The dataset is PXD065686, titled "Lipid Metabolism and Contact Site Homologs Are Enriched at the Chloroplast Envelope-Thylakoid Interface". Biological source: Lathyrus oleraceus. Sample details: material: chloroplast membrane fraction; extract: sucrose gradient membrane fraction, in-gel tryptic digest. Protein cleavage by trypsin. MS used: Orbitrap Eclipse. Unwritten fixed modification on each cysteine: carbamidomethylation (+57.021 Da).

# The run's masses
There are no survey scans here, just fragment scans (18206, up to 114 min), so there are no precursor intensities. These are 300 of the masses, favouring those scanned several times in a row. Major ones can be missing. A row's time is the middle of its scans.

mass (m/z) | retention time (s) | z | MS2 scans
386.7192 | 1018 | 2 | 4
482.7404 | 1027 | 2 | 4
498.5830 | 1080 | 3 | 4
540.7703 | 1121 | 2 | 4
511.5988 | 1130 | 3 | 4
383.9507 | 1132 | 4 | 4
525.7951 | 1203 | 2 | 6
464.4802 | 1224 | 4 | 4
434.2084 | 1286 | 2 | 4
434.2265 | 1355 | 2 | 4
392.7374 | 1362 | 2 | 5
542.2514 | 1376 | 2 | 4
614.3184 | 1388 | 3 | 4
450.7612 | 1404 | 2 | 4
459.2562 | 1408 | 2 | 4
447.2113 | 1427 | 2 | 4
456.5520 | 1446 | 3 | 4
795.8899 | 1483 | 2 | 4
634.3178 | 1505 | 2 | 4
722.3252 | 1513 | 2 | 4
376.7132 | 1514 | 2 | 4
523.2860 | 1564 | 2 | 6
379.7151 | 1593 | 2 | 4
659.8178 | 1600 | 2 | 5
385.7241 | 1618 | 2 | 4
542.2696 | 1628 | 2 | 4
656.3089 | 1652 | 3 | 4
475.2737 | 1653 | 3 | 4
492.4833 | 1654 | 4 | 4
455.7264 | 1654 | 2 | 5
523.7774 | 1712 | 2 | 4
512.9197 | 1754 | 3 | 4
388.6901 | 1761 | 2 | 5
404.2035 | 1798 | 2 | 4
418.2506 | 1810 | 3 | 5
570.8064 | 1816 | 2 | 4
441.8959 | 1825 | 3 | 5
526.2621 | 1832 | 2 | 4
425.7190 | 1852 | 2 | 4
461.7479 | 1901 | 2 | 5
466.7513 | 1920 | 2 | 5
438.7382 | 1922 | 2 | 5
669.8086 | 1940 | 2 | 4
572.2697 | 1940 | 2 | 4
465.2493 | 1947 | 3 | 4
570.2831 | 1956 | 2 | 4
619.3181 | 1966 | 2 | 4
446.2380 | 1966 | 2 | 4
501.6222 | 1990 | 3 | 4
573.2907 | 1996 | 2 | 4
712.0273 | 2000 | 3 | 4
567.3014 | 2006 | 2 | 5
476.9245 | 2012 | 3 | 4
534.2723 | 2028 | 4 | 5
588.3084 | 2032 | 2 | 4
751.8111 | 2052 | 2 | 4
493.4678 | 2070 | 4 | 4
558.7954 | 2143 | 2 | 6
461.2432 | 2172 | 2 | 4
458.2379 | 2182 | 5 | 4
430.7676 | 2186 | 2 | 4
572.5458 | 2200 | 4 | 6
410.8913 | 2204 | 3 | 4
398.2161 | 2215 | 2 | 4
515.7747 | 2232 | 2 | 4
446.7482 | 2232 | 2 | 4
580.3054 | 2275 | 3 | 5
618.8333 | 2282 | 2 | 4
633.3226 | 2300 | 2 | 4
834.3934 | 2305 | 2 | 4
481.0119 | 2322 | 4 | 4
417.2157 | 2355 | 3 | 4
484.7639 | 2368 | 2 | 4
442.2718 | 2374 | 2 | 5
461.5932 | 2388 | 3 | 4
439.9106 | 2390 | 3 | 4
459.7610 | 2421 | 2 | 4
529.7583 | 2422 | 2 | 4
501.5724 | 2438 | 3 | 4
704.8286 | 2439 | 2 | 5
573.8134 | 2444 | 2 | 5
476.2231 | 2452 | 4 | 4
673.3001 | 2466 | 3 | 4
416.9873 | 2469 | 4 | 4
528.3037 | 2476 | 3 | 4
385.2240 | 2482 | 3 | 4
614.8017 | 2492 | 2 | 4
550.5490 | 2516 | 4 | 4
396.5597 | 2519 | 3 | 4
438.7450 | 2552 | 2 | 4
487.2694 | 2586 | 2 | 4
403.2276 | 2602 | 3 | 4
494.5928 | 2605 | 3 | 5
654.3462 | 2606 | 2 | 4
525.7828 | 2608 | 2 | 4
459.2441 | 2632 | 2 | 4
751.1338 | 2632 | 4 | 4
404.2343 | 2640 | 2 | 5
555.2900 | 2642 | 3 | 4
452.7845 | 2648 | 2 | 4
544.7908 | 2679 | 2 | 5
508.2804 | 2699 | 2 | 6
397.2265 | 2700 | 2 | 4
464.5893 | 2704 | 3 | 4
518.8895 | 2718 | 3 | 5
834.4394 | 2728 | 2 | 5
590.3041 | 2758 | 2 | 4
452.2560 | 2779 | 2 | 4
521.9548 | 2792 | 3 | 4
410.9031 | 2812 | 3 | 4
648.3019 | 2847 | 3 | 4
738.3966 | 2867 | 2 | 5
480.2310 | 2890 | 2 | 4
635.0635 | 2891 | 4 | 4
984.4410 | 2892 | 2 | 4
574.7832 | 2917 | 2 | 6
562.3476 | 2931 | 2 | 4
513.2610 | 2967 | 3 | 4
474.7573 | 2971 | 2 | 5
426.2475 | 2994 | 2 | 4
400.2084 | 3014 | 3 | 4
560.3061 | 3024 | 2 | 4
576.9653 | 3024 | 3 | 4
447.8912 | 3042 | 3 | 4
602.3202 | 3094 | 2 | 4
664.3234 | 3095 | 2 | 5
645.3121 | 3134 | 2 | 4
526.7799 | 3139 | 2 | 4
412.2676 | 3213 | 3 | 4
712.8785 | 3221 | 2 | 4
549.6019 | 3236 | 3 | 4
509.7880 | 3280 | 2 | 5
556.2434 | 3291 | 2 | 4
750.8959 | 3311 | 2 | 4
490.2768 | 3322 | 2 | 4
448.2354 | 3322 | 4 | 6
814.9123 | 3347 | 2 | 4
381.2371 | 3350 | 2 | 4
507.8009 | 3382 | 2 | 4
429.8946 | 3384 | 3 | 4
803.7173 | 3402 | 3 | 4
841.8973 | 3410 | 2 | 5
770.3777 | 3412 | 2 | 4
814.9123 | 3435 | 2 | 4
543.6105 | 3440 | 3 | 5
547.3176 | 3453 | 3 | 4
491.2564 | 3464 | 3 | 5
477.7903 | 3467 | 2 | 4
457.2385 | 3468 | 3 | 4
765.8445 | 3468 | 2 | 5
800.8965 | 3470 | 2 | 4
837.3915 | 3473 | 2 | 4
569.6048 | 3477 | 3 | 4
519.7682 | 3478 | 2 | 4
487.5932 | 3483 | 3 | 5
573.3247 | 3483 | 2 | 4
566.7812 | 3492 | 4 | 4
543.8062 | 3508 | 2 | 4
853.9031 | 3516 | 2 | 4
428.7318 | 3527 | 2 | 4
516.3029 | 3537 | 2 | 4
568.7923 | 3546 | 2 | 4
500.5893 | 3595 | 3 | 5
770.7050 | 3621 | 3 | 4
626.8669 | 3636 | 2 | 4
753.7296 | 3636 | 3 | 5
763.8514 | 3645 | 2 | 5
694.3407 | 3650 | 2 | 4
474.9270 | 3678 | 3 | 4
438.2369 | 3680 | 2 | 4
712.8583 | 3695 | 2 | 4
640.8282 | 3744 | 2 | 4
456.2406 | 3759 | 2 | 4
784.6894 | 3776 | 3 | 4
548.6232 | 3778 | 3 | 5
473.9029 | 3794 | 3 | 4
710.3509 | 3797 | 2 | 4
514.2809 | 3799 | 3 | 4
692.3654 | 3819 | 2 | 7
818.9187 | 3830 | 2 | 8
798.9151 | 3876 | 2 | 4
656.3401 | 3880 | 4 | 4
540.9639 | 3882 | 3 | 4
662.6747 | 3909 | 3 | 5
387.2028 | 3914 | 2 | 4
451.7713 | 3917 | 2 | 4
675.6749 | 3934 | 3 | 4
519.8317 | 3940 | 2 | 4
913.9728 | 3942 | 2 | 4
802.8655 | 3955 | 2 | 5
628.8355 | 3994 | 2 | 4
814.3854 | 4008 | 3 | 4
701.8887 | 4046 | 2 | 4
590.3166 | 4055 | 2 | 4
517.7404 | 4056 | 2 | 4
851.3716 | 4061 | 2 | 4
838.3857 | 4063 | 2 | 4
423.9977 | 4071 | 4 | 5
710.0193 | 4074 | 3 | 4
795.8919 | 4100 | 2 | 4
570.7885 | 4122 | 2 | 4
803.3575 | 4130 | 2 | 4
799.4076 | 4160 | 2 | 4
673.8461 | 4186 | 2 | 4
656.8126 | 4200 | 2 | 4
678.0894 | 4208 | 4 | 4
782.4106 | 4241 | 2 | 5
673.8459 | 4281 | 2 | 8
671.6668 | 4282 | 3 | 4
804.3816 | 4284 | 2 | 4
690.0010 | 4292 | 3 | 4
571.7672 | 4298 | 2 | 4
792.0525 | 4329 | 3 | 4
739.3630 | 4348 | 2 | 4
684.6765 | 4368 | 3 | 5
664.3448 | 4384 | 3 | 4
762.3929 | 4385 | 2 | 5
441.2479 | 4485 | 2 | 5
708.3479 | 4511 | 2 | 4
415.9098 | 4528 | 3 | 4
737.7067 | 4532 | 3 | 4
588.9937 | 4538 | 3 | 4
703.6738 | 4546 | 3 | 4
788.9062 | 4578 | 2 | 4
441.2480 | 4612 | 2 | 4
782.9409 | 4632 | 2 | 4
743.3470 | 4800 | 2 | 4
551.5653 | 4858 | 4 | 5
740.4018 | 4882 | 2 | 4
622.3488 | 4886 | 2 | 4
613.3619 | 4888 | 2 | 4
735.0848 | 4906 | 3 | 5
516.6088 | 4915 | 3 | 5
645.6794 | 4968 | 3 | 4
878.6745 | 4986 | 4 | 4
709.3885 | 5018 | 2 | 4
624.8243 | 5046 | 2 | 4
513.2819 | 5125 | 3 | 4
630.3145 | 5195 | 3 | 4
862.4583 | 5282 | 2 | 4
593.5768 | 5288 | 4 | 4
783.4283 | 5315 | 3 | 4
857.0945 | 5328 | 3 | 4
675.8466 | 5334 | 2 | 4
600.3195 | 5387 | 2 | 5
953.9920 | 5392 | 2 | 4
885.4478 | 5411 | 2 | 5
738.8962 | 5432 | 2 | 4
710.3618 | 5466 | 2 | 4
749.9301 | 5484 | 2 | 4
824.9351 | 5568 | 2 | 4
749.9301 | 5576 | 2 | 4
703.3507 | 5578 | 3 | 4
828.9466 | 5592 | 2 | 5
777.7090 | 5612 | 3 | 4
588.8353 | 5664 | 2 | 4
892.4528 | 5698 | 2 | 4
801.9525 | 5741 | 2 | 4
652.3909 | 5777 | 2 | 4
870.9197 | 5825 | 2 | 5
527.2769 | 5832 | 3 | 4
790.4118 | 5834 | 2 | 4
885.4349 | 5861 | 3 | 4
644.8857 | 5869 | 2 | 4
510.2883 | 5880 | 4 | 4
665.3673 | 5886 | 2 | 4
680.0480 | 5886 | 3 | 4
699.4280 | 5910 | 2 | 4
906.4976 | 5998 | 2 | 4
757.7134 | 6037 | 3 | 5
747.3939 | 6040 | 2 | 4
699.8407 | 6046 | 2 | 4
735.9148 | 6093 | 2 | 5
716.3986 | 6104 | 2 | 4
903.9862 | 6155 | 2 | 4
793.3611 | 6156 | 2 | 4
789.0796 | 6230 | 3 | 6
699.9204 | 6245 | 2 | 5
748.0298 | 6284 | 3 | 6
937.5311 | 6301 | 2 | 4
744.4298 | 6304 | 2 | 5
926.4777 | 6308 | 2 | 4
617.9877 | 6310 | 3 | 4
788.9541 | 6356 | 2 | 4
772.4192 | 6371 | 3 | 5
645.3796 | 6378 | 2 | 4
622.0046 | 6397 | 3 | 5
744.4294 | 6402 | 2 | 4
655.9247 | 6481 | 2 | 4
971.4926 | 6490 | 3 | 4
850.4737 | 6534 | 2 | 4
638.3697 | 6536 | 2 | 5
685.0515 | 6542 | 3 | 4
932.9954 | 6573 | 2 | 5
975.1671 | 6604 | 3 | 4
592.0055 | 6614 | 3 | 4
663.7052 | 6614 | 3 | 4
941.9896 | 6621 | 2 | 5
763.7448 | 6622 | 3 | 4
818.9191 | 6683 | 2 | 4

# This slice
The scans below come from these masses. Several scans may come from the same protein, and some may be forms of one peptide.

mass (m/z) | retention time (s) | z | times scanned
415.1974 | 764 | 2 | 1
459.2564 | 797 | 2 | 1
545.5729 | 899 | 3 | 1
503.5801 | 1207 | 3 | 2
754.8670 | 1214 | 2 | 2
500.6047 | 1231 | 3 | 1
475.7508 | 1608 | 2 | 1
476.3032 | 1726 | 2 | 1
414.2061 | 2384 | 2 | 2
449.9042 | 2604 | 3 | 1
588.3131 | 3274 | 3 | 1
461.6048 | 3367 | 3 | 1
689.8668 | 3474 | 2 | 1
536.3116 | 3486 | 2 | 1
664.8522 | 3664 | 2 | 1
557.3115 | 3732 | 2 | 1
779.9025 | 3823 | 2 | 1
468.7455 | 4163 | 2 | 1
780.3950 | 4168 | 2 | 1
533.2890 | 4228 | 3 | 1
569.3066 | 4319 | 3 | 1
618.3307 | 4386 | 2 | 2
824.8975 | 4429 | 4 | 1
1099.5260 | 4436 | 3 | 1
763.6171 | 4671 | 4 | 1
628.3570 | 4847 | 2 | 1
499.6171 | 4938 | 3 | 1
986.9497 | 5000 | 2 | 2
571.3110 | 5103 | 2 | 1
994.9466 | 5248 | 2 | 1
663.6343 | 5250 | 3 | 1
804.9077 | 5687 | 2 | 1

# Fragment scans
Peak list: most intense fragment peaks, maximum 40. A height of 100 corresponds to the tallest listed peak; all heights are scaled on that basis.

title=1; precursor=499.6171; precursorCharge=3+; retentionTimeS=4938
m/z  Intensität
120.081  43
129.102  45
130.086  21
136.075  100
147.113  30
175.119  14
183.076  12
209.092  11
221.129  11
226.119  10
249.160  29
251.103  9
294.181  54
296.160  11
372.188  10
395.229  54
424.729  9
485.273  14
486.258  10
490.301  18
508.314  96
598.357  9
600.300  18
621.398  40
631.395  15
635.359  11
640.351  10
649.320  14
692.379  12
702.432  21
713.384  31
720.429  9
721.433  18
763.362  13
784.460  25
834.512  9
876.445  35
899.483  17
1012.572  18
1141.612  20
Rank 1: LNKELDYILTFK, 99%
From: UOS1 (Q8S4X1)
Interpreted peaks: 120.081 = Imm-F, 129.102 = y1-H2O, 130.086 = y1-NH3, 136.075 = Imm-Y, 147.113 = y1, 294.181 = y2, 372.188 = int NKE, 395.229 = y3, 485.273 = b4, 486.258 = int KELD, 490.301 = y4-H2O, 508.314 = y4, 598.357 = b5, 621.398 = y5, 635.359 = y10++, 692.379 = y11++, 713.384 = b6, 784.460 = y6, 876.445 = b7, 899.483 = y7, 1012.572 = y8, 1141.612 = y9

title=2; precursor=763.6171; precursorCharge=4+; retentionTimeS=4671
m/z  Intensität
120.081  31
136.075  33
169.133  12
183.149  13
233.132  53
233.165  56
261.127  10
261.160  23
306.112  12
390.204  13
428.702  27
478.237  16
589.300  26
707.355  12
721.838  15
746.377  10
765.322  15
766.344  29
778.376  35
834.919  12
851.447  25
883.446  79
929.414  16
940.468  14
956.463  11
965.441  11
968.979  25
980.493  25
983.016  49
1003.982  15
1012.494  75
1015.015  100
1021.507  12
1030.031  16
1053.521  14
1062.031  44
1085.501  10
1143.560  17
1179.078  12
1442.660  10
Rank 1: FLEASM[+15.9949]AYVSGNPILNDKEYDDLKM[+15.9949]R, 99%
From: PGR5-like protein 1A (KIW84_042086, A0A9D4XBN5)
Interpreted peaks: 120.081 = Imm-F, 136.075 = Imm-Y, 233.165 = a2, 261.160 = b2, 306.112 = int ASM[+15.9949], 390.204 = b3, 589.300 = y14+++, 721.838 = y11++, 746.377 = y12-CH4SO++, 766.344 = b7, 778.376 = y12++, 834.919 = y13++, 851.447 = y14-CH4SO++, 883.446 = y14++, 929.414 = b8, 940.468 = y15++, 956.463 = y7, 968.979 = y16++, 980.493 = y17-CH4SO++, 1003.982 = y17-NH3++, 1012.494 = y17++, 1030.031 = y18-CH4SO++, 1053.521 = y18-NH3++, 1062.031 = y18++, 1085.501 = y8, 1143.560 = y19++, 1179.078 = y20++, 1442.660 = y11

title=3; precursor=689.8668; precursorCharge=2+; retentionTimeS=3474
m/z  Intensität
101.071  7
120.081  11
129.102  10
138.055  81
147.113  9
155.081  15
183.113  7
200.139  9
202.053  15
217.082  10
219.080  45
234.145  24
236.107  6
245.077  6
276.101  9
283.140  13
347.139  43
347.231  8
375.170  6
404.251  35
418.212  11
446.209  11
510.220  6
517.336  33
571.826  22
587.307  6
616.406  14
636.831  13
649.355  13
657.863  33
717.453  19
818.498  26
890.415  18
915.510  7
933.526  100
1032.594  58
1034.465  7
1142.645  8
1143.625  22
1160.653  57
Rank 1: AM[+15.9949]QVDTTVLGLSK, 99%
From: Glucose-1-phosphate adenylyltransferase (KIW84_040216, A0A9D5AJT3)
Interpreted peaks: 101.071 = Imm-Q, 129.102 = y1-H2O, 147.113 = y1, 155.081 = b2-CH4SO, 217.082 = int DT, 219.080 = b2, 234.145 = y2, 276.101 = int M[+15.9949]Q, 283.140 = b3-CH4SO, 347.139 = b3, 347.231 = y3, 375.170 = int M[+15.9949]QV, 404.251 = y4, 418.212 = a4, 446.209 = b4, 517.336 = y5, 571.826 = y11-H2O++, 616.406 = y6, 657.863 = parent-CH4SO++, 717.453 = y7, 818.498 = y8, 915.510 = y9-H2O, 933.526 = y9, 1032.594 = y10, 1142.645 = y11-H2O, 1143.625 = y11-NH3, 1160.653 = y11

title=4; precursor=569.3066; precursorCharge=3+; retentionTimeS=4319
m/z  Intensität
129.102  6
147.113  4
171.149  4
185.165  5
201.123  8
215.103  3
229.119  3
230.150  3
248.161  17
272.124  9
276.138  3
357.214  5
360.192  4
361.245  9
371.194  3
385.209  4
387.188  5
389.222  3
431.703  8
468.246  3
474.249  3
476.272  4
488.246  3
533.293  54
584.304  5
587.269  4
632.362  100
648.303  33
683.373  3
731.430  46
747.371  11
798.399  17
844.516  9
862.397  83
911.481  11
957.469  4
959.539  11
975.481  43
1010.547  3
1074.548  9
Rank 1: KM[+15.9949]LGSDVDLVVGDITK, 99%
From: UOS1 (Q8S4X1)
Interpreted peaks: 129.102 = y1-H2O, 147.113 = y1, 201.123 = int DL-CO, 215.103 = int DV, 229.119 = int DL, 230.150 = y2-H2O, 248.161 = y2, 272.124 = int VGD, 276.138 = b2, 357.214 = y7-H2O++, 361.245 = y3, 371.194 = int VVGD, 385.209 = int VGDI, 387.188 = int GDIT, 389.222 = b3, 431.703 = b8++, 476.272 = y4, 488.246 = b9++, 533.293 = y5, 584.304 = b6-CH4SO, 632.362 = y6, 648.303 = b6, 683.373 = b7-CH4SO, 731.430 = y7, 747.371 = b7, 798.399 = b8-CH4SO, 844.516 = y8, 862.397 = b8, 911.481 = b9-CH4SO, 957.469 = b9-H2O, 959.539 = y9, 975.481 = b9, 1010.547 = b10-CH4SO, 1074.548 = b10

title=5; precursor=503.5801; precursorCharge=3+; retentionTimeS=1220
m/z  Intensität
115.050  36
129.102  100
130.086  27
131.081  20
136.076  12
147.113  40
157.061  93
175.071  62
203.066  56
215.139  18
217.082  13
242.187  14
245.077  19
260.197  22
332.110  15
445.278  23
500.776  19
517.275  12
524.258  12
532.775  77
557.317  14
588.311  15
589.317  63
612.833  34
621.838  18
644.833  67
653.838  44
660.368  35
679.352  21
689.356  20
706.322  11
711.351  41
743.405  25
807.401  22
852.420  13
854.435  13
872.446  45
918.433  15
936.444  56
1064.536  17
Rank 1: SDELKEM[+15.9949]SQNALK, 99%
From: monogalactosyldiacylglycerol synthase (KIW84_060695, A0A9D4W2X5)
Interpreted peaks: 129.102 = y1-H2O, 130.086 = y1-NH3, 147.113 = y1, 175.071 = a2, 203.066 = b2, 217.082 = int DE-CO, 242.187 = y2-H2O, 245.077 = int DE, 260.197 = y2, 332.110 = b3, 445.278 = y4, 500.776 = y9-CH4SO++, 524.258 = y9-NH3++, 532.775 = y9++, 557.317 = y10-CH4SO++, 589.317 = y10++, 621.838 = y11-CH4SO++, 644.833 = y11-H2O++, 653.838 = y11++, 660.368 = y6, 679.352 = y12-CH4SO++, 711.351 = y12++, 743.405 = y7-CH4SO, 807.401 = y7, 872.446 = y8-CH4SO, 918.433 = y8-H2O, 936.444 = y8, 1064.536 = y9
Apparently also in the isolation window: GPYTAVADGR (2+), giving 517.275 = y5, 588.311 = y6, 689.356 = y7, 852.420 = y8

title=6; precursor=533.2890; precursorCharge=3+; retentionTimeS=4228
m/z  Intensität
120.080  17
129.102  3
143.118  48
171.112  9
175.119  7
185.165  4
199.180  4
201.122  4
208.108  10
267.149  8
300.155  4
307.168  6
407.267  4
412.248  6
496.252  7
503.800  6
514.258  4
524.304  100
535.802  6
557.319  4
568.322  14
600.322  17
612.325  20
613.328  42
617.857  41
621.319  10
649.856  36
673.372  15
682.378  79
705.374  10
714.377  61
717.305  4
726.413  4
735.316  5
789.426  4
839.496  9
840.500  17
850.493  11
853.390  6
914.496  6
Rank 1: GLEVERPPVWLM[+15.9949]R, 99%
From: Uroporphyrinogen decarboxylase (KIW84_053866, A0A9D4WWA2)
Interpreted peaks: 143.118 = a2, 171.112 = b2, 175.119 = y1, 300.155 = b3, 503.800 = y8-CH4SO++, 535.802 = y8++, 557.319 = y4-CH4SO, 568.322 = y9-CH4SO++, 600.322 = y9++, 617.857 = y10-CH4SO++, 621.319 = y4, 649.856 = y10++, 682.378 = y11-CH4SO++, 705.374 = y11-H2O++, 714.377 = y11++, 850.493 = y7-CH4SO, 914.496 = y7

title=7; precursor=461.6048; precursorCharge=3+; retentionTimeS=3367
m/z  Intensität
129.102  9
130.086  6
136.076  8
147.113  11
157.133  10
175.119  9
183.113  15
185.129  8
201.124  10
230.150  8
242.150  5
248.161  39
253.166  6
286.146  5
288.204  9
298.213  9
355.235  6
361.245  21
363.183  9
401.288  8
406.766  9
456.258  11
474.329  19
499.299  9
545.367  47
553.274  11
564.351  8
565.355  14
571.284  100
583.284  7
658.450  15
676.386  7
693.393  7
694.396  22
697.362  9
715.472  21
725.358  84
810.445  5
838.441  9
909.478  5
Rank 1: LRGEDPGLALITK, 99%
From: transaldolase (KIW84_042157, A0A9D5AMD5)
Interpreted peaks: 129.102 = y1-H2O, 130.086 = y1-NH3, 147.113 = y1, 157.133 = int LA-CO, 185.129 = int LA, 230.150 = y2-H2O, 242.150 = int GLA, 248.161 = y2, 253.166 = b2-NH3, 286.146 = b5++, 298.213 = int LAL, 355.235 = int GLAL, 361.245 = y3, 363.183 = b7++, 406.766 = y8++, 456.258 = b4, 474.329 = y4, 545.367 = y5, 553.274 = b5-H2O, 571.284 = b5, 658.450 = y6, 697.362 = a7, 715.472 = y7, 725.358 = b7, 810.445 = a8, 838.441 = b8, 909.478 = b9

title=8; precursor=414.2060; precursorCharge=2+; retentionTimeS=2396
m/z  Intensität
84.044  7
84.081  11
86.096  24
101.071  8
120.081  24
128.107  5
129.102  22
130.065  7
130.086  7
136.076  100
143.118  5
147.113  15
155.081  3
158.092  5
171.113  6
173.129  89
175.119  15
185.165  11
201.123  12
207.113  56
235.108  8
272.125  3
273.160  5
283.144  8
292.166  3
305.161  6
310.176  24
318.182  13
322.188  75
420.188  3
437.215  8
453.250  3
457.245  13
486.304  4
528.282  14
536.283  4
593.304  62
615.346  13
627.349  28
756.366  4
Rank 1: AYGVDFR, 99%
From: Protein PLASTID TRANSCRIPTIONALLY ACTIVE 14 (KIW84_014193, A0A9D5BM73)
Interpreted peaks: 120.081 = Imm-F, 136.076 = Imm-Y, 158.092 = y1-NH3, 175.119 = y1, 207.113 = a2, 235.108 = b2, 272.125 = int GVD, 305.161 = y2-NH3, 322.188 = y2, 420.188 = y3-NH3, 437.215 = y3, 536.283 = y4, 593.304 = y5, 756.366 = y6

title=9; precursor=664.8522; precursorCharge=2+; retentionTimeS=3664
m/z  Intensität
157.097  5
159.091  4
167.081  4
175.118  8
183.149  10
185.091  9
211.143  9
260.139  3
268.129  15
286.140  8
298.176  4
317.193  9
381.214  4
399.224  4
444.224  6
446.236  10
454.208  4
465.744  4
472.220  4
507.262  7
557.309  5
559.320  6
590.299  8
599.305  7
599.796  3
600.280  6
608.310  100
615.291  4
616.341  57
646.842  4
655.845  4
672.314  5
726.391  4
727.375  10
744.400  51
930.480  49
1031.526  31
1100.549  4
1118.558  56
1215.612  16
Rank 1: IPSTWQGIEAAR, 99%
From: transaldolase (KIW84_042157, A0A9D5AMD5)
Interpreted peaks: 157.097 = int PS-CO, 159.091 = Imm-W, 167.081 = int PS-H2O, 175.118 = y1, 183.149 = a2, 185.091 = int PS, 211.143 = b2, 268.129 = int PST-H2O, 286.140 = int PST, 298.176 = b3, 317.193 = y3, 381.214 = b4-H2O, 399.224 = b4, 446.236 = y4, 465.744 = y8++, 472.220 = int PSTW, 507.262 = y9-H2O++, 559.320 = y5, 599.796 = y11-NH3++, 600.280 = int PSTWQ, 608.310 = y11++, 616.341 = y6, 655.845 = parent-H2O++, 726.391 = y7-H2O, 727.375 = y7-NH3, 744.400 = y7, 930.480 = y8, 1031.526 = y9, 1100.549 = y10-H2O, 1118.558 = y10, 1215.612 = y11

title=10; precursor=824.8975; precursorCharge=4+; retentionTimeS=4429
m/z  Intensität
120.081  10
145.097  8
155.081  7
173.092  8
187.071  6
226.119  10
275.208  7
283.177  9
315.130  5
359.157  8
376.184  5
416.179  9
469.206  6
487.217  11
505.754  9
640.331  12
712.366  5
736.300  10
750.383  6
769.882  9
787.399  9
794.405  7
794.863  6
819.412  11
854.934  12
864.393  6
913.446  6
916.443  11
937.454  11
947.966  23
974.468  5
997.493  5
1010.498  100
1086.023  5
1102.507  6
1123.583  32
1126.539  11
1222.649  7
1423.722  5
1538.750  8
Rank 1: ATADQPGKVEEFEGEAVDSNVLPYCSIDKK, 99%
From: PGR5-like protein 1A (KIW84_042086, A0A9D4XBN5)
Interpreted peaks: 120.081 = Imm-F, 145.097 = a2, 155.081 = b2-H2O, 173.092 = b2, 187.071 = int AD, 226.119 = b3-H2O, 275.208 = y2, 283.177 = int PGK, 315.130 = int ADQ, 359.157 = b4, 416.179 = int TADQ, 469.206 = b5-H2O, 487.217 = b5, 505.754 = y8++, 640.331 = int PGKVEE, 712.366 = y12++, 736.300 = int PYCSID, 750.383 = y6, 769.882 = y13++, 794.863 = b15++, 819.412 = y14++, 854.934 = y15++, 913.446 = y7, 937.454 = y25+++, 947.966 = y17++, 997.493 = b10, 1010.498 = y8, 1086.023 = y19++, 1123.583 = y9, 1126.539 = b11, 1222.649 = y10, 1423.722 = y12, 1538.750 = y13

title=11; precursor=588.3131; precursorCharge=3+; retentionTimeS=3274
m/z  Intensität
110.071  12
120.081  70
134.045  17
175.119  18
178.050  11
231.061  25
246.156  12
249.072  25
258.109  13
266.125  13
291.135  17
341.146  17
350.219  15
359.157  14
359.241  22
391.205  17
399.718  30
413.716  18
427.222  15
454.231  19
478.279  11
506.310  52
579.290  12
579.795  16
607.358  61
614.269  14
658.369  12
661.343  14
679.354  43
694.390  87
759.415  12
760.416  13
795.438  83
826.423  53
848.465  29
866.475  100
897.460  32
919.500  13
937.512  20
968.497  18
Rank 1: LVHQSNFAATSTFIAR, 99%
From: monogalactosyldiacylglycerol synthase (KIW84_060695, A0A9D4W2X5)
Interpreted peaks: 110.071 = Imm-H, 120.081 = Imm-F, 175.119 = y1, 246.156 = y2, 266.125 = int HQ, 350.219 = b3, 359.241 = y3, 413.716 = b7++, 478.279 = b4, 506.310 = y4, 607.358 = y5, 661.343 = b6-H2O, 679.354 = b6, 694.390 = y6, 795.438 = y7, 826.423 = b7, 848.465 = y8-H2O, 866.475 = y8, 897.460 = b8, 919.500 = y9-H2O, 937.512 = y9, 968.497 = b9

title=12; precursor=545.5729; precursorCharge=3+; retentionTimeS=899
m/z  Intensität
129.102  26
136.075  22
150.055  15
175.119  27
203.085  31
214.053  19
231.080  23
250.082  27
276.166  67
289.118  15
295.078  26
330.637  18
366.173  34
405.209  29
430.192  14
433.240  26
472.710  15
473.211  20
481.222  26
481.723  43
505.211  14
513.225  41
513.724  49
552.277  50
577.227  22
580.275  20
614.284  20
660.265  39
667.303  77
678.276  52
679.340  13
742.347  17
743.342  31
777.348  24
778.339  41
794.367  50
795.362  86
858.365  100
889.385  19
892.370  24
Rank 1: KGDEM[+15.9949]TVDYM[+15.9949]SAQK, 99%
From: Protein PLASTID TRANSCRIPTIONALLY ACTIVE 14 (KIW84_014193, A0A9D5BM73)
Interpreted peaks: 129.102 = y1-H2O, 136.075 = Imm-Y, 289.118 = b5++, 330.637 = b6-H2O++, 430.192 = b4, 433.240 = y4, 577.227 = b5, 580.275 = y5, 660.265 = b6-H2O, 678.276 = b6, 679.340 = y6-CH4SO, 743.342 = y6, 777.348 = b7, 794.367 = y7-CH4SO, 858.365 = y7, 892.370 = b8

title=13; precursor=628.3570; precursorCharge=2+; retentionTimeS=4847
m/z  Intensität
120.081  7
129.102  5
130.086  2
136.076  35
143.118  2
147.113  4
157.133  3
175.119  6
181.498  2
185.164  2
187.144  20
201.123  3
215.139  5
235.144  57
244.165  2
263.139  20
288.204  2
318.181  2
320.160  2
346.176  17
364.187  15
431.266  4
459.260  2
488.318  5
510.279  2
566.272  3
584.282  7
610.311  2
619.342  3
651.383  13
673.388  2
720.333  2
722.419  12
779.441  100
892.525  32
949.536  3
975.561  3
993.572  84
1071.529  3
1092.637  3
Rank 1: YVTIGAYSLLR, 99%
From: Gamma carbonic anhydrase-like 2 (KIW84_070965, A0A9D4VIZ5)
Interpreted peaks: 136.076 = Imm-Y, 175.119 = y1, 187.144 = int TI-CO, 201.123 = int VT, 215.139 = int TI, 235.144 = a2, 263.139 = b2, 288.204 = y2, 346.176 = b3-H2O, 364.187 = b3, 459.260 = b4-H2O, 488.318 = y4, 651.383 = y5, 722.419 = y6, 779.441 = y7, 892.525 = y8, 975.561 = y9-H2O, 993.572 = y9, 1092.637 = y10

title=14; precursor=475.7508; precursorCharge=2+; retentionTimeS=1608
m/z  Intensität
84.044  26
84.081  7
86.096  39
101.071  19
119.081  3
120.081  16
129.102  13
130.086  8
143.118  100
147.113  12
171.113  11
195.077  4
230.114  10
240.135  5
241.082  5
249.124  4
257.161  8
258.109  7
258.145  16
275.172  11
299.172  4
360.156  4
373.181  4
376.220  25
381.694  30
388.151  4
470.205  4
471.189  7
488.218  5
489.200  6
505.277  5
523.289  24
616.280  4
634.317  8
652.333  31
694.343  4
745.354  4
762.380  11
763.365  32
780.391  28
Rank 1: GLQEFTQK, 99%
From: ATP synthase subunit delta', mitochondrial (Q41000)
Interpreted peaks: 84.044 = Imm-E-H2O, 84.081 = Imm-K-NH3, 86.096 = Imm-L/I, 101.071 = Imm-Q, 120.081 = Imm-F, 129.102 = y1-H2O, 130.086 = y1-NH3, 143.118 = a2, 147.113 = y1, 171.113 = b2, 230.114 = int TQ, 249.124 = int FT, 257.161 = y2-H2O, 258.109 = int QE, 258.145 = y2-NH3, 275.172 = y2, 299.172 = b3, 376.220 = y3, 381.694 = y6-H2O++, 505.277 = y4-H2O, 523.289 = y4, 634.317 = y5-H2O, 652.333 = y5, 762.380 = y6-H2O, 763.365 = y6-NH3, 780.391 = y6

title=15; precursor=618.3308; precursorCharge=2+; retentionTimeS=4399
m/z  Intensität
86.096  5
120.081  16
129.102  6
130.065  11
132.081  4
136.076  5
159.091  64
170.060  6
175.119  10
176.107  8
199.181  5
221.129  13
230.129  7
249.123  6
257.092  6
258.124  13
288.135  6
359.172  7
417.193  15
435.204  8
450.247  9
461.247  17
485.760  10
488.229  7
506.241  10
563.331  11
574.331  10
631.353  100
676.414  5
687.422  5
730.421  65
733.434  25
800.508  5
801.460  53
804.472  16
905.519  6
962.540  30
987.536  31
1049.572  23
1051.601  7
Rank 1: FTWAVGIAQSR, 99%
From: Protein PLASTID TRANSCRIPTIONALLY ACTIVE 14 (KIW84_014193, A0A9D5BM73)
Interpreted peaks: 86.096 = Imm-L/I, 120.081 = Imm-F, 159.091 = Imm-W, 175.119 = y1, 221.129 = a2, 230.129 = int WA-CO, 249.123 = b2, 258.124 = int WA, 288.135 = int TW, 359.172 = int TWA, 417.193 = b3-H2O, 435.204 = b3, 461.247 = y4, 485.760 = y9-NH3++, 488.229 = b4-H2O, 506.241 = b4, 574.331 = y5, 631.353 = y6, 730.421 = y7, 801.460 = y8, 987.536 = y9
Apparently also in the isolation window: WSGTAGLIFQR (2+), giving 450.247 = y3, 563.331 = y4, 676.414 = y5, 733.434 = y6, 804.472 = y7, 905.519 = y8, 962.540 = y9, 1049.572 = y10

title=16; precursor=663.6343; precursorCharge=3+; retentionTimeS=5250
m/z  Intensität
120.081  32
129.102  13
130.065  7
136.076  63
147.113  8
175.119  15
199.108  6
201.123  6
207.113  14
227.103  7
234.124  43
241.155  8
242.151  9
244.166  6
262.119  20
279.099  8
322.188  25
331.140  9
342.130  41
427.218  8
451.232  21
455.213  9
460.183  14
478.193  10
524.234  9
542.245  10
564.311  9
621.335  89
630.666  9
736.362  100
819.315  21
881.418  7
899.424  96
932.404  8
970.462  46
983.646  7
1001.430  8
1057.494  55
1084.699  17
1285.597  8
Rank 1: NFSEPEDLSAYDGLEFR, 99%
From: UOS1 (Q8S4X1)
Interpreted peaks: 120.081 = Imm-F, 136.076 = Imm-Y, 175.119 = y1, 199.108 = int EP-CO, 201.123 = int LS, 227.103 = int EP, 234.124 = a2, 262.119 = b2, 279.099 = int YD, 322.188 = y2, 331.140 = b3-H2O, 342.130 = int PED, 451.232 = y3, 455.213 = int PEDL, 460.183 = b4-H2O, 478.193 = b4, 542.245 = int PEDLS, 564.311 = y4, 621.335 = y5, 736.362 = y6, 819.315 = b7, 881.418 = y7-H2O, 899.424 = y7, 932.404 = b8, 970.462 = y8, 1057.494 = y9, 1285.597 = y11

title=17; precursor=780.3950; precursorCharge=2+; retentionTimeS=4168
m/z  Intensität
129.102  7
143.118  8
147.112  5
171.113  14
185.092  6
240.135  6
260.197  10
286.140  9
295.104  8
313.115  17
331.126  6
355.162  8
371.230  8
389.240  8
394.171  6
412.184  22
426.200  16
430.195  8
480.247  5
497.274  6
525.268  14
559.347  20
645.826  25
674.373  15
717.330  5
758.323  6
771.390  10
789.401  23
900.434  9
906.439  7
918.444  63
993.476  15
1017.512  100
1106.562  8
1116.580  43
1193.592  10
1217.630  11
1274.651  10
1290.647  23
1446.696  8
Rank 1: IGN[+0.9840]GTVVEDDGLELK, 99%
From: monogalactosyldiacylglycerol synthase (KIW84_060695, A0A9D4W2X5)
Interpreted peaks: 129.102 = y1-H2O, 143.118 = a2, 147.112 = y1, 171.113 = b2, 260.197 = y2, 286.140 = b3, 331.126 = int GN[+0.9840]GT, 371.230 = y3-H2O, 389.240 = y3, 426.200 = b5-H2O, 525.268 = b6-H2O, 559.347 = y5, 674.373 = y6, 771.390 = b8, 789.401 = y7, 900.434 = y8-H2O, 918.444 = y8, 1017.512 = y9, 1116.580 = y10, 1217.630 = y11, 1274.651 = y12, 1446.696 = y14

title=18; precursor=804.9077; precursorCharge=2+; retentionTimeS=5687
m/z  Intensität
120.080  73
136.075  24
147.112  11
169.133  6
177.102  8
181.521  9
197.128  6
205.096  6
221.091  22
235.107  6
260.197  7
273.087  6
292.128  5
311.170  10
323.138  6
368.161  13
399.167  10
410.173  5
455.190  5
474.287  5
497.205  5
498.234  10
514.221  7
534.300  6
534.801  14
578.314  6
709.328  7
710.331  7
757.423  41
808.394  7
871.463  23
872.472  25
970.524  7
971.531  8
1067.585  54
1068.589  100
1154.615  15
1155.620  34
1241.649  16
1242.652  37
Rank 1: YGFSSPVNPWDVIK, 99%
From: Protein PLASTID TRANSCRIPTIONALLY ACTIVE 14 (KIW84_014193, A0A9D5BM73)
Interpreted peaks: 120.080 = Imm-F, 136.075 = Imm-Y, 147.112 = y1, 169.133 = int PV-CO, 177.102 = int GF-CO, 197.128 = int PV, 205.096 = int GF, 221.091 = b2, 235.107 = int FS, 260.197 = y2, 292.128 = int GFS, 311.170 = int PVN, 368.161 = b3, 399.167 = int PWD, 455.190 = b4, 474.287 = y4, 498.234 = int PWDV, 534.300 = y9++, 709.328 = int PVNPWD, 757.423 = y6, 871.463 = y7, 872.472 = y7 13C, 970.524 = y8, 971.531 = y8 13C, 1067.585 = y9, 1154.615 = y10, 1241.649 = y11

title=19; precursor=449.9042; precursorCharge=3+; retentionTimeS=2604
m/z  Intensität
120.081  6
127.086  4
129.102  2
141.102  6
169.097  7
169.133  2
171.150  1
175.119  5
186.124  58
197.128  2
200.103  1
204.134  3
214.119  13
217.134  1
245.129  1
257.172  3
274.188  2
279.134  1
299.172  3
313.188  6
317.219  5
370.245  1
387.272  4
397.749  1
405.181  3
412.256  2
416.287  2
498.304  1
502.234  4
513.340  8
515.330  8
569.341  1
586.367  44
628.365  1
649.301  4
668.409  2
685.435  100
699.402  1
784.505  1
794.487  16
Rank 1: KM[+15.9949]EPFADPVIGK, 90%
From: Beta-carotene isomerase D27-like C-terminal domain-containing protein (KIW84_053164, A0A9D4WPP9)
Interpreted peaks: 120.081 = Imm-F, 129.102 = y1-H2O, 186.124 = y2-H2O, 204.134 = y2, 257.172 = y5++, 317.219 = y3, 405.181 = b3, 416.287 = y4, 502.234 = b4, 513.340 = y5, 628.365 = y6, 649.301 = b5, 699.402 = y7
Apparently also in the isolation window: NVVAQLVR (2+), giving 175.119 = y1, 214.119 = b2, 274.188 = y2, 313.188 = b3, 387.272 = y3, 515.330 = y4, 586.367 = y5, 685.435 = y6, 784.505 = y7

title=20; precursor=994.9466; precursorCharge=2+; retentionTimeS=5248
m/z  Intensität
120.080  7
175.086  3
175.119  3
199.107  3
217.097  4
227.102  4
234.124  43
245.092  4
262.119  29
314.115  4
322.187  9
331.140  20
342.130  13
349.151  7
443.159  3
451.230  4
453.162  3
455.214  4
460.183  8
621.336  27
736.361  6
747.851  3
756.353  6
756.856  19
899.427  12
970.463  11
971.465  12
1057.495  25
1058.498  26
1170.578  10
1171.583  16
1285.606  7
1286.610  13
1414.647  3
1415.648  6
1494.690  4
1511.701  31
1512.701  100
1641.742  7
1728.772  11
Same neutral mass as scan 16, in a different charge state and at about the same time. Recurring here: that scan's y2, y3, y5, y6, y7, y8, y9 and y11.
Rank 1: NFSEPEDLSAYDGLEFR, 99%
From: UOS1 (Q8S4X1)
Interpreted peaks: 120.080 = Imm-F, 175.119 = y1, 199.107 = int EP-CO, 227.102 = int EP, 234.124 = a2, 245.092 = b2-NH3, 262.119 = b2, 322.187 = y2, 331.140 = b3-H2O, 342.130 = int PED, 349.151 = b3, 451.230 = y3, 455.214 = int PEDL, 460.183 = b4-H2O, 621.336 = y5, 736.361 = y6, 756.353 = y13++, 899.427 = y7, 970.463 = y8, 971.465 = y8 13C, 1057.495 = y9, 1058.498 = y9 13C, 1170.578 = y10, 1285.606 = y11, 1414.647 = y12, 1511.701 = y13

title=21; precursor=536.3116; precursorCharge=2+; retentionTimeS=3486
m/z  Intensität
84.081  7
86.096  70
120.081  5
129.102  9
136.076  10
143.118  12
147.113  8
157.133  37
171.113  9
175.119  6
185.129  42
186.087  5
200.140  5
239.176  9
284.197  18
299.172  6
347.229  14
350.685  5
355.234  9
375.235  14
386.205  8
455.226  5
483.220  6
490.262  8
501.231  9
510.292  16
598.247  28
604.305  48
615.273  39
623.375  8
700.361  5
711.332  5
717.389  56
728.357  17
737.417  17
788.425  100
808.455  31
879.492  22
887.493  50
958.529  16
Rank 1: LAVAINDLSR, 99%
From: Gamma carbonic anhydrase-like 2 (KIW84_070965, A0A9D4VIZ5)
Interpreted peaks: 86.096 = Imm-L/I, 143.118 = int AV-CO, 157.133 = a2, 171.113 = int AV, 175.119 = y1, 185.129 = b2, 284.197 = b3, 299.172 = int AIN, 350.685 = y6-NH3++, 355.234 = b4, 375.235 = y3, 386.205 = y7-NH3++, 490.262 = y4, 604.305 = y5, 700.361 = y6-NH3, 717.389 = y6, 788.425 = y7, 879.492 = b9-H2O, 887.493 = y8, 958.529 = y9
Apparently also in the isolation window: DKAADNIAANLYTVK (3+), giving 147.113 = y1, 347.229 = y3, 501.231 = b5, 510.292 = y4, 615.273 = b6, 623.375 = y5, 728.357 = b7, 737.417 = y6, 808.455 = y7

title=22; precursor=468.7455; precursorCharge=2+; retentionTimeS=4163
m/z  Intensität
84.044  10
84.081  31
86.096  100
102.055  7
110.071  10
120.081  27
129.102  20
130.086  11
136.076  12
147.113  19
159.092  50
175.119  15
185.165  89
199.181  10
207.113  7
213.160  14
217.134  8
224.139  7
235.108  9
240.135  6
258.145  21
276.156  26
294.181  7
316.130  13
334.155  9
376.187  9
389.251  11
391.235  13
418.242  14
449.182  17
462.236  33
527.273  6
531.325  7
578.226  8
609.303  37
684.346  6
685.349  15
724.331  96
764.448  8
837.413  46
Rank 1: VLDFWEK, 99%
From: Protein PLASTID TRANSCRIPTIONALLY ACTIVE 14 (KIW84_014193, A0A9D5BM73)
Interpreted peaks: 84.044 = Imm-E-H2O, 84.081 = Imm-K-NH3, 86.096 = Imm-L/I, 102.055 = Imm-E, 120.081 = Imm-F, 129.102 = y1-H2O, 130.086 = y1-NH3, 147.113 = y1, 159.092 = Imm-W, 185.165 = a2, 213.160 = b2, 258.145 = y2-H2O, 276.156 = y2, 316.130 = int WE, 334.155 = int FW, 376.187 = int LDF, 449.182 = int DFW, 462.236 = y3, 578.226 = int DFWE, 609.303 = y4, 724.331 = y5, 837.413 = y6

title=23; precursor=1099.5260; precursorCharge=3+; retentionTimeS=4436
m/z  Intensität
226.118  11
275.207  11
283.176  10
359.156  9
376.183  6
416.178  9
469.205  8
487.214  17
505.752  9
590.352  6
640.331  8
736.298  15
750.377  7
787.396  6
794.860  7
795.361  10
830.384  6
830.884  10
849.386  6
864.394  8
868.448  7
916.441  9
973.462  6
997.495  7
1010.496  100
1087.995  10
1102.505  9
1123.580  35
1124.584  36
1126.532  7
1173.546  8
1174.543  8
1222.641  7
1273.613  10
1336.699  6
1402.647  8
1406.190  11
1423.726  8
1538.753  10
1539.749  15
Same neutral mass as scan 10, at another charge and at about the same time. Shared peaks include scan 10's y2, y6, y8, y8++, y9, y10, y12 and y13.
Rank 1: ATADQPGKVEEFEGEAVDSNVLPYCSIDKK, 99%
From: PGR5-like protein 1A (KIW84_042086, A0A9D4XBN5)
Interpreted peaks: 226.118 = b3-H2O, 275.207 = y2, 283.176 = int PGK, 359.156 = b4, 416.178 = int TADQ, 469.205 = b5-H2O, 487.214 = b5, 505.752 = y8++, 590.352 = y5, 640.331 = int PGKVEE, 736.298 = int PYCSID, 750.377 = y6, 794.860 = b15++, 795.361 = b15++ 13C, 830.384 = b16++, 830.884 = b16++ 13C, 868.448 = b9, 997.495 = b10, 1010.496 = y8, 1123.580 = y9, 1124.584 = y9 13C, 1126.532 = b11, 1222.641 = y10, 1273.613 = b12, 1336.699 = y11, 1402.647 = b13, 1423.726 = y12, 1538.753 = y13, 1539.749 = y13 13C

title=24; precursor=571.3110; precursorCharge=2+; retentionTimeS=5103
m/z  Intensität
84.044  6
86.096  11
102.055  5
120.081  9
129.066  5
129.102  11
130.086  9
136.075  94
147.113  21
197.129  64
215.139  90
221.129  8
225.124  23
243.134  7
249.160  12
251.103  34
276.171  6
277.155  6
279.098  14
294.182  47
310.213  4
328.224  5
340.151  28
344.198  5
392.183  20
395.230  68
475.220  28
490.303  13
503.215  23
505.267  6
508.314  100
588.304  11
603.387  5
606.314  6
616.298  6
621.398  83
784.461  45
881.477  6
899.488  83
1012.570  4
Compared with scan 1, this peptide measures about 355.22 Da lighter. The peaks in common include that scan's y1, y2, y3, y4, y5, y6, y7 and y8. Shifted by that mass: that scan's b5 to 243.134 (b2 here).
Rank 1: ELDYILTFK, 99%
From: UOS1 (Q8S4X1)
Interpreted peaks: 84.044 = Imm-E-H2O, 86.096 = Imm-L/I, 102.055 = a1, 120.081 = Imm-F, 129.102 = y1-H2O, 130.086 = y1-NH3, 136.075 = Imm-Y, 147.113 = y1, 215.139 = a2, 225.124 = b2-H2O, 243.134 = b2, 251.103 = int DY-CO, 276.171 = y2-H2O, 277.155 = y2-NH3, 279.098 = int DY, 294.182 = y2, 310.213 = int ILT-H2O, 328.224 = int ILT, 340.151 = b3-H2O, 392.183 = int LDY, 395.230 = y3, 490.303 = y4-H2O, 503.215 = b4-H2O, 505.267 = int LDYI, 508.314 = y4, 603.387 = y5-H2O, 616.298 = b5-H2O, 621.398 = y5, 784.461 = y6, 881.477 = y7-H2O, 899.488 = y7, 1012.570 = y8

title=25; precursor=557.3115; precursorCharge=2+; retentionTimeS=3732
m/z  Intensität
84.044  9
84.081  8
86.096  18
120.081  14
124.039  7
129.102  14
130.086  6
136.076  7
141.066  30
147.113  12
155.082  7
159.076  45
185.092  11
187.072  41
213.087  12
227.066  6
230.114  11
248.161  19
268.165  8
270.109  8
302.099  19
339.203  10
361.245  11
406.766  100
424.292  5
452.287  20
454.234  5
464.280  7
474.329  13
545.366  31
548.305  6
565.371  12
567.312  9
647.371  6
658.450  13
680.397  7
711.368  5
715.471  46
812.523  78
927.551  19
Compared with scan 7, this peptide measures about 269.18 Da lighter. Shared peaks include scan 7's y1, y2, y3, y4, y5, y6, y7 and y8++. Moved by the same mass: scan 7's b4 to 187.072 (b2 here), b5 to 302.099 (b3 here).
Rank 1: GEDPGLALITK, 99%
From: transaldolase (KIW84_042157, A0A9D5AMD5)
Interpreted peaks: 84.044 = Imm-E-H2O, 84.081 = Imm-K-NH3, 86.096 = Imm-L/I, 129.102 = y1-H2O, 130.086 = y1-NH3, 147.113 = y1, 155.082 = int PG, 159.076 = a2, 185.092 = int DP-CO, 187.072 = b2, 213.087 = int DP, 248.161 = y2, 268.165 = int PGL, 270.109 = int DPG, 302.099 = b3, 339.203 = int PGLA, 361.245 = y3, 406.766 = y8++, 452.287 = int PGLAL, 464.280 = y9++, 474.329 = y4, 545.366 = y5, 548.305 = parent-H2O++, 565.371 = int PGLALI, 658.450 = y6, 715.471 = y7, 812.523 = y8, 927.551 = y9

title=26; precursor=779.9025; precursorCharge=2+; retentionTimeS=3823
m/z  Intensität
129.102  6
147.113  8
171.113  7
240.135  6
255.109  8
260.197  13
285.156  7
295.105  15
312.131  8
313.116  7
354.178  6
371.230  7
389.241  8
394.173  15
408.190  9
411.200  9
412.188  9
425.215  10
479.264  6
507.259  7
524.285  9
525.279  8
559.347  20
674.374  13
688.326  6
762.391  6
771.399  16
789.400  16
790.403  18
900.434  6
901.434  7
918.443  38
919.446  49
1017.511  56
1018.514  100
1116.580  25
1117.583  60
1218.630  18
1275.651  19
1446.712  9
Relative to scan 17, this peptide measures about 0.98 Da lighter. Shared peaks include that scan's y2, y3, y5, y6, y7, y8, y9 and y10. Moved by the same mass: that scan's b3 to 285.156.
Rank 1: IGNGTVVEDDGLELK, 99%
From: monogalactosyldiacylglycerol synthase (KIW84_060695, A0A9D4W2X5)
Interpreted peaks: 129.102 = y1-H2O, 147.113 = y1, 171.113 = b2, 260.197 = y2, 285.156 = b3, 371.230 = y3-H2O, 389.241 = y3, 425.215 = b5-H2O, 524.285 = b6-H2O, 559.347 = y5, 674.374 = y6, 789.400 = y7, 900.434 = y8-H2O, 901.434 = y8-H2O 13C, 918.443 = y8, 1017.511 = y9, 1116.580 = y10

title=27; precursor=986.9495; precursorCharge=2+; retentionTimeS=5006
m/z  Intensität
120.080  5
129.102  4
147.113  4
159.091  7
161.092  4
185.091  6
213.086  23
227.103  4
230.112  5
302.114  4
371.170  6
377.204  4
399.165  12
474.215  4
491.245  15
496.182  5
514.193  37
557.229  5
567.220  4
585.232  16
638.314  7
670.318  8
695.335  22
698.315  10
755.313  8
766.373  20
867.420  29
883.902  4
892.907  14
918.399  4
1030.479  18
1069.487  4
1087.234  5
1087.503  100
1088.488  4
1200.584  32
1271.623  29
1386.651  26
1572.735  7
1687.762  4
Rank 1: TSPDWDALGYTAGFNTEK, 99%
From: UOS1 (Q8S4X1)
Interpreted peaks: 120.080 = Imm-F, 129.102 = y1-H2O, 147.113 = y1, 159.091 = Imm-W, 161.092 = a2, 185.091 = int SP, 213.086 = int PD, 230.112 = int TAG, 302.114 = int DW, 377.204 = y3, 399.165 = int PDW, 474.215 = y4-NH3, 491.245 = y4, 514.193 = int PDWD, 585.232 = int PDWDA, 638.314 = y5, 695.335 = y6, 698.315 = int PDWDAL, 766.373 = y7, 867.420 = y8, 883.902 = y16-H2O++, 892.907 = y16++, 1030.479 = y9, 1069.487 = y10-H2O, 1087.503 = y10, 1200.584 = y11, 1271.623 = y12, 1386.651 = y13, 1572.735 = y14, 1687.762 = y15

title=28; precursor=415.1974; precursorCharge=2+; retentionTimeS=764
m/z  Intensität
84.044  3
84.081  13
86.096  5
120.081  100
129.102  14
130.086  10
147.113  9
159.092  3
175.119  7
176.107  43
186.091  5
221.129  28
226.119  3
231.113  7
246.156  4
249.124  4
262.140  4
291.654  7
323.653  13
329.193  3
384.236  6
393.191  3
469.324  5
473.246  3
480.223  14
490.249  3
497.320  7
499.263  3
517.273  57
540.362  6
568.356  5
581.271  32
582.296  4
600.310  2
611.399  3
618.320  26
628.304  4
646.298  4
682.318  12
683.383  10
Rank 1: FTTSM[+15.9949]AR, 99%
From: Uroporphyrinogen decarboxylase (KIW84_053866, A0A9D4WWA2)
Interpreted peaks: 120.081 = Imm-F, 175.119 = y1, 221.129 = a2, 231.113 = b2-H2O, 246.156 = y2, 249.124 = b2, 329.193 = y3-CH4SO, 393.191 = y3, 480.223 = y4, 517.273 = y5-CH4SO, 581.271 = y5, 618.320 = y6-CH4SO, 682.318 = y6
Apparently also in the isolation window: RVQLADK (2+), giving 147.113 = y1, 262.140 = y2, 384.236 = b3, 497.320 = b4, 568.356 = b5, 683.383 = b6

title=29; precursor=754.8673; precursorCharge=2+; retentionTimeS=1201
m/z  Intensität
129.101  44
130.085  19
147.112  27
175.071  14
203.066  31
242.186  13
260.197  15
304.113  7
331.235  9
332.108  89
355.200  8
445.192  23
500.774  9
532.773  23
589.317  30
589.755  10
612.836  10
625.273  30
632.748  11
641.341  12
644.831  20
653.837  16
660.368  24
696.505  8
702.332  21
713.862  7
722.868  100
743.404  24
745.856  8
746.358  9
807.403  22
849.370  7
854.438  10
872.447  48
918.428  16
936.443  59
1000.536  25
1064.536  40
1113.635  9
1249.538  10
The same neutral mass as scan 5, at another charge and at about the same time. Shared peaks include that scan's y2, y6, y7, y8, y9, y9++, y10++ and y11++.
Rank 1: SDELKEM[+15.9949]SQNALK, 99%
From: monogalactosyldiacylglycerol synthase (KIW84_060695, A0A9D4W2X5)
Interpreted peaks: 129.101 = y1-H2O, 130.085 = y1-NH3, 147.112 = y1, 175.071 = a2, 203.066 = b2, 242.186 = y2-H2O, 260.197 = y2, 304.113 = a3, 331.235 = y3, 332.108 = b3, 445.192 = b4, 500.774 = y9-CH4SO++, 532.773 = y9++, 589.317 = y10++, 589.755 = b10++, 625.273 = b11++, 644.831 = y11-H2O++, 653.837 = y11++, 660.368 = y6, 702.332 = b6, 722.868 = parent-CH4SO++, 743.404 = y7-CH4SO, 745.856 = parent-H2O++, 746.358 = parent-NH3++, 807.403 = y7, 849.370 = b7, 872.447 = y8-CH4SO, 918.428 = y8-H2O, 936.443 = y8, 1000.536 = y9-CH4SO, 1064.536 = y9, 1249.538 = b11

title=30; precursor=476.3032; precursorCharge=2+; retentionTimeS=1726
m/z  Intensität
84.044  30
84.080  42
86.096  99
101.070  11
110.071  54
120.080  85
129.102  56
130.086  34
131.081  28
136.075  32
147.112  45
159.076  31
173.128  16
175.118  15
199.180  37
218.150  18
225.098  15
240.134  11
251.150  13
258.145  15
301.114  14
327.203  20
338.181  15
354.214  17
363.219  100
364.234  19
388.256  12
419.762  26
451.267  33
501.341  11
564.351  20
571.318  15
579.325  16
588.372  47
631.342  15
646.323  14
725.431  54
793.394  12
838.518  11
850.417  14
Rank 1: ILHSLLQK, 99%
From: Uroporphyrinogen decarboxylase (KIW84_053866, A0A9D4WWA2)
Interpreted peaks: 84.044 = Imm-Q-NH3, 84.080 = Imm-K-NH3, 86.096 = Imm-L/I, 101.070 = Imm-Q, 110.071 = Imm-H, 129.102 = y1-H2O, 130.086 = y1-NH3, 147.112 = y1, 199.180 = a2, 225.098 = int HS, 251.150 = int LH, 258.145 = y2-NH3, 338.181 = int LHS, 354.214 = y6-H2O++, 363.219 = y6++, 364.234 = b3, 388.256 = y3, 419.762 = y7++, 451.267 = b4, 501.341 = y4, 564.351 = b5, 588.372 = y5, 725.431 = y6, 838.518 = y7

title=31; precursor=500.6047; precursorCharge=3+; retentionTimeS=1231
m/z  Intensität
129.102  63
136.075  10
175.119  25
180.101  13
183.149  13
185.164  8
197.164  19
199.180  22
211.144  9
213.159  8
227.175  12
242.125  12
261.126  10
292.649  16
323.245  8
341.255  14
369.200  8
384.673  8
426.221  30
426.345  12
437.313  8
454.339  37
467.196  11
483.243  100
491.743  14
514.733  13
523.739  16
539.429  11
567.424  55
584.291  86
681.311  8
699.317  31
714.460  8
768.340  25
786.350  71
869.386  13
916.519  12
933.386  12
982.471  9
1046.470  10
Rank 1: KVLILM[+15.9949]SDTGGGHR, 99%
From: monogalactosyldiacylglycerol synthase (KIW84_060695, A0A9D4W2X5)
Interpreted peaks: 175.119 = y1, 185.164 = int VL-CO, 199.180 = int LI-CO, 211.144 = b2-NH3, 213.159 = int VL, 227.175 = int LI, 242.125 = y5++, 261.126 = int LM[+15.9949], 292.649 = y6++, 323.245 = b3-H2O, 341.255 = b3, 369.200 = y3, 384.673 = y8-H2O++, 426.221 = y4, 426.345 = a4, 437.313 = b4-NH3, 454.339 = b4, 467.196 = y9++, 483.243 = y5, 514.733 = y10-H2O++, 523.739 = y10++, 539.429 = a5, 567.424 = b5, 584.291 = y6, 681.311 = y7-H2O, 699.317 = y7, 714.460 = b6, 768.340 = y8-H2O, 786.350 = y8, 869.386 = y9-CH4SO, 916.519 = b8, 933.386 = y9, 982.471 = y10-CH4SO, 1046.470 = y10

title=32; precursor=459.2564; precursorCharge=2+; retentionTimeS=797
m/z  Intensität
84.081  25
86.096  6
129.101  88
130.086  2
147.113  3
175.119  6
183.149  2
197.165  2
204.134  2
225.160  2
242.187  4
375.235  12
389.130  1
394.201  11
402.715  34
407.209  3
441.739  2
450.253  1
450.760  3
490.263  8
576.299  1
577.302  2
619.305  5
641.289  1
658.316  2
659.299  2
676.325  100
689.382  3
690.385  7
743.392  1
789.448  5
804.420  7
Rank 1: LKGEDSIR, 99%
From: UOS1 (Q8S4X1)
Interpreted peaks: 84.081 = Imm-K-NH3, 86.096 = Imm-L/I, 175.119 = y1, 225.160 = b2-NH3, 242.187 = b2, 375.235 = y3, 389.130 = int GEDS, 394.201 = y7-NH3++, 402.715 = y7++, 450.253 = parent-H2O++, 490.263 = y4, 619.305 = y5, 658.316 = y6-H2O, 659.299 = y6-NH3, 676.325 = y6, 743.392 = b7, 804.420 = y7

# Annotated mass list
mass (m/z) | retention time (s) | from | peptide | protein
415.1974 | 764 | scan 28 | FTTSM[+15.9949]AR | Uroporphyrinogen decarboxylase (A0A9D4WWA2)
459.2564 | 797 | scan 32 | LKGEDSIR | UOS1 (Q8S4X1)
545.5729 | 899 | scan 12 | KGDEM[+15.9949]TVDYM[+15.9949]SAQK | Protein PLASTID TRANSCRIPTIONALLY ACTIVE 14 (A0A9D5BM73)
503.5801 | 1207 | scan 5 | SDELKEM[+15.9949]SQNALK | monogalactosyldiacylglycerol synthase (A0A9D4W2X5)
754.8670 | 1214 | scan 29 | SDELKEM[+15.9949]SQNALK | monogalactosyldiacylglycerol synthase (A0A9D4W2X5)
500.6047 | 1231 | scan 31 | KVLILM[+15.9949]SDTGGGHR | monogalactosyldiacylglycerol synthase (A0A9D4W2X5)
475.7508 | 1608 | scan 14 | GLQEFTQK | ATP synthase subunit delta', mitochondrial (Q41000)
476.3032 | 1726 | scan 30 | ILHSLLQK | Uroporphyrinogen decarboxylase (A0A9D4WWA2)
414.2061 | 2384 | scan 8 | AYGVDFR | Protein PLASTID TRANSCRIPTIONALLY ACTIVE 14 (A0A9D5BM73)
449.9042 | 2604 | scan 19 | KM[+15.9949]EPFADPVIGK | Beta-carotene isomerase D27-like C-terminal domain-containing protein (A0A9D4WPP9)
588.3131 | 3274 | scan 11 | LVHQSNFAATSTFIAR | monogalactosyldiacylglycerol synthase (A0A9D4W2X5)
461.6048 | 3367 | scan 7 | LRGEDPGLALITK | transaldolase (A0A9D5AMD5)
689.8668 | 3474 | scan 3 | AM[+15.9949]QVDTTVLGLSK | Glucose-1-phosphate adenylyltransferase (A0A9D5AJT3)
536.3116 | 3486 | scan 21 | LAVAINDLSR | Gamma carbonic anhydrase-like 2 (A0A9D4VIZ5)
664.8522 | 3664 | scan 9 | IPSTWQGIEAAR | transaldolase (A0A9D5AMD5)
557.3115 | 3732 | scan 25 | GEDPGLALITK | transaldolase (A0A9D5AMD5)
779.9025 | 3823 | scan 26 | IGNGTVVEDDGLELK | monogalactosyldiacylglycerol synthase (A0A9D4W2X5)
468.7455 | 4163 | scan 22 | VLDFWEK | Protein PLASTID TRANSCRIPTIONALLY ACTIVE 14 (A0A9D5BM73)
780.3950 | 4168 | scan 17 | IGN[+0.9840]GTVVEDDGLELK | monogalactosyldiacylglycerol synthase (A0A9D4W2X5)
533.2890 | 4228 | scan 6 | GLEVERPPVWLM[+15.9949]R | Uroporphyrinogen decarboxylase (A0A9D4WWA2)
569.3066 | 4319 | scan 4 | KM[+15.9949]LGSDVDLVVGDITK | UOS1 (Q8S4X1)
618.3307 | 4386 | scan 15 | FTWAVGIAQSR | Protein PLASTID TRANSCRIPTIONALLY ACTIVE 14 (A0A9D5BM73)
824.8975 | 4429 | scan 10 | ATADQPGKVEEFEGEAVDSNVLPYCSIDKK | PGR5-like protein 1A (A0A9D4XBN5)
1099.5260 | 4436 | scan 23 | ATADQPGKVEEFEGEAVDSNVLPYCSIDKK | PGR5-like protein 1A (A0A9D4XBN5)
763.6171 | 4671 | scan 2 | FLEASM[+15.9949]AYVSGNPILNDKEYDDLKM[+15.9949]R | PGR5-like protein 1A (A0A9D4XBN5)
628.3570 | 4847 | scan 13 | YVTIGAYSLLR | Gamma carbonic anhydrase-like 2 (A0A9D4VIZ5)
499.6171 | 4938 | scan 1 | LNKELDYILTFK | UOS1 (Q8S4X1)
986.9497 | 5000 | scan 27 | TSPDWDALGYTAGFNTEK | UOS1 (Q8S4X1)
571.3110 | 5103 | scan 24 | ELDYILTFK | UOS1 (Q8S4X1)
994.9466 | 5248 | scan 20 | NFSEPEDLSAYDGLEFR | UOS1 (Q8S4X1)
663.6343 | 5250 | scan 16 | NFSEPEDLSAYDGLEFR | UOS1 (Q8S4X1)
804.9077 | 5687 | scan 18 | YGFSSPVNPWDVIK | Protein PLASTID TRANSCRIPTIONALLY ACTIVE 14 (A0A9D5BM73)

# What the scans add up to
- Scans 1, 4, 16, 20, 24, 27 and 32: 6 peptides of UOS1 (Q8S4X1). These scans cover residues 185-200, 343-359, 373-390 and 494-513 of its 620 residues.
- Scans 2, 10 and 23: 2 peptides of PGR5-like protein 1A (KIW84_042086, A0A9D4XBN5). These scans cover residues 91-120 and 176-201 of its 356 residues.
- Scans 5, 11, 17, 26, 29 and 31: 4 peptides of monogalactosyldiacylglycerol synthase (KIW84_060695, A0A9D4W2X5). These scans cover residues 122-136, 145-158, 220-235 and 490-502 of its 533 residues.
- Scans 6, 28 and 30: 3 peptides of Uroporphyrinogen decarboxylase (KIW84_053866, A0A9D4WWA2). These scans cover residues 53-65 and 215-229 of its 385 residues.
- Scans 7, 9 and 25: 3 peptides of transaldolase (KIW84_042157, A0A9D5AMD5). These scans cover residues 195-206 and 262-274 of its 397 residues.
- Scans 8, 12, 15, 18 and 22: 5 peptides of Protein PLASTID TRANSCRIPTIONALLY ACTIVE 14 (KIW84_014193, A0A9D5BM73). These scans cover residues 88-94, 222-228, 248-258, 314-327 and 335-348 of its 482 residues.
- Scans 13 and 21: 2 peptides of Gamma carbonic anhydrase-like 2 (KIW84_070965, A0A9D4VIZ5). These scans cover residues 139-149 and 217-226 of its 253 residues.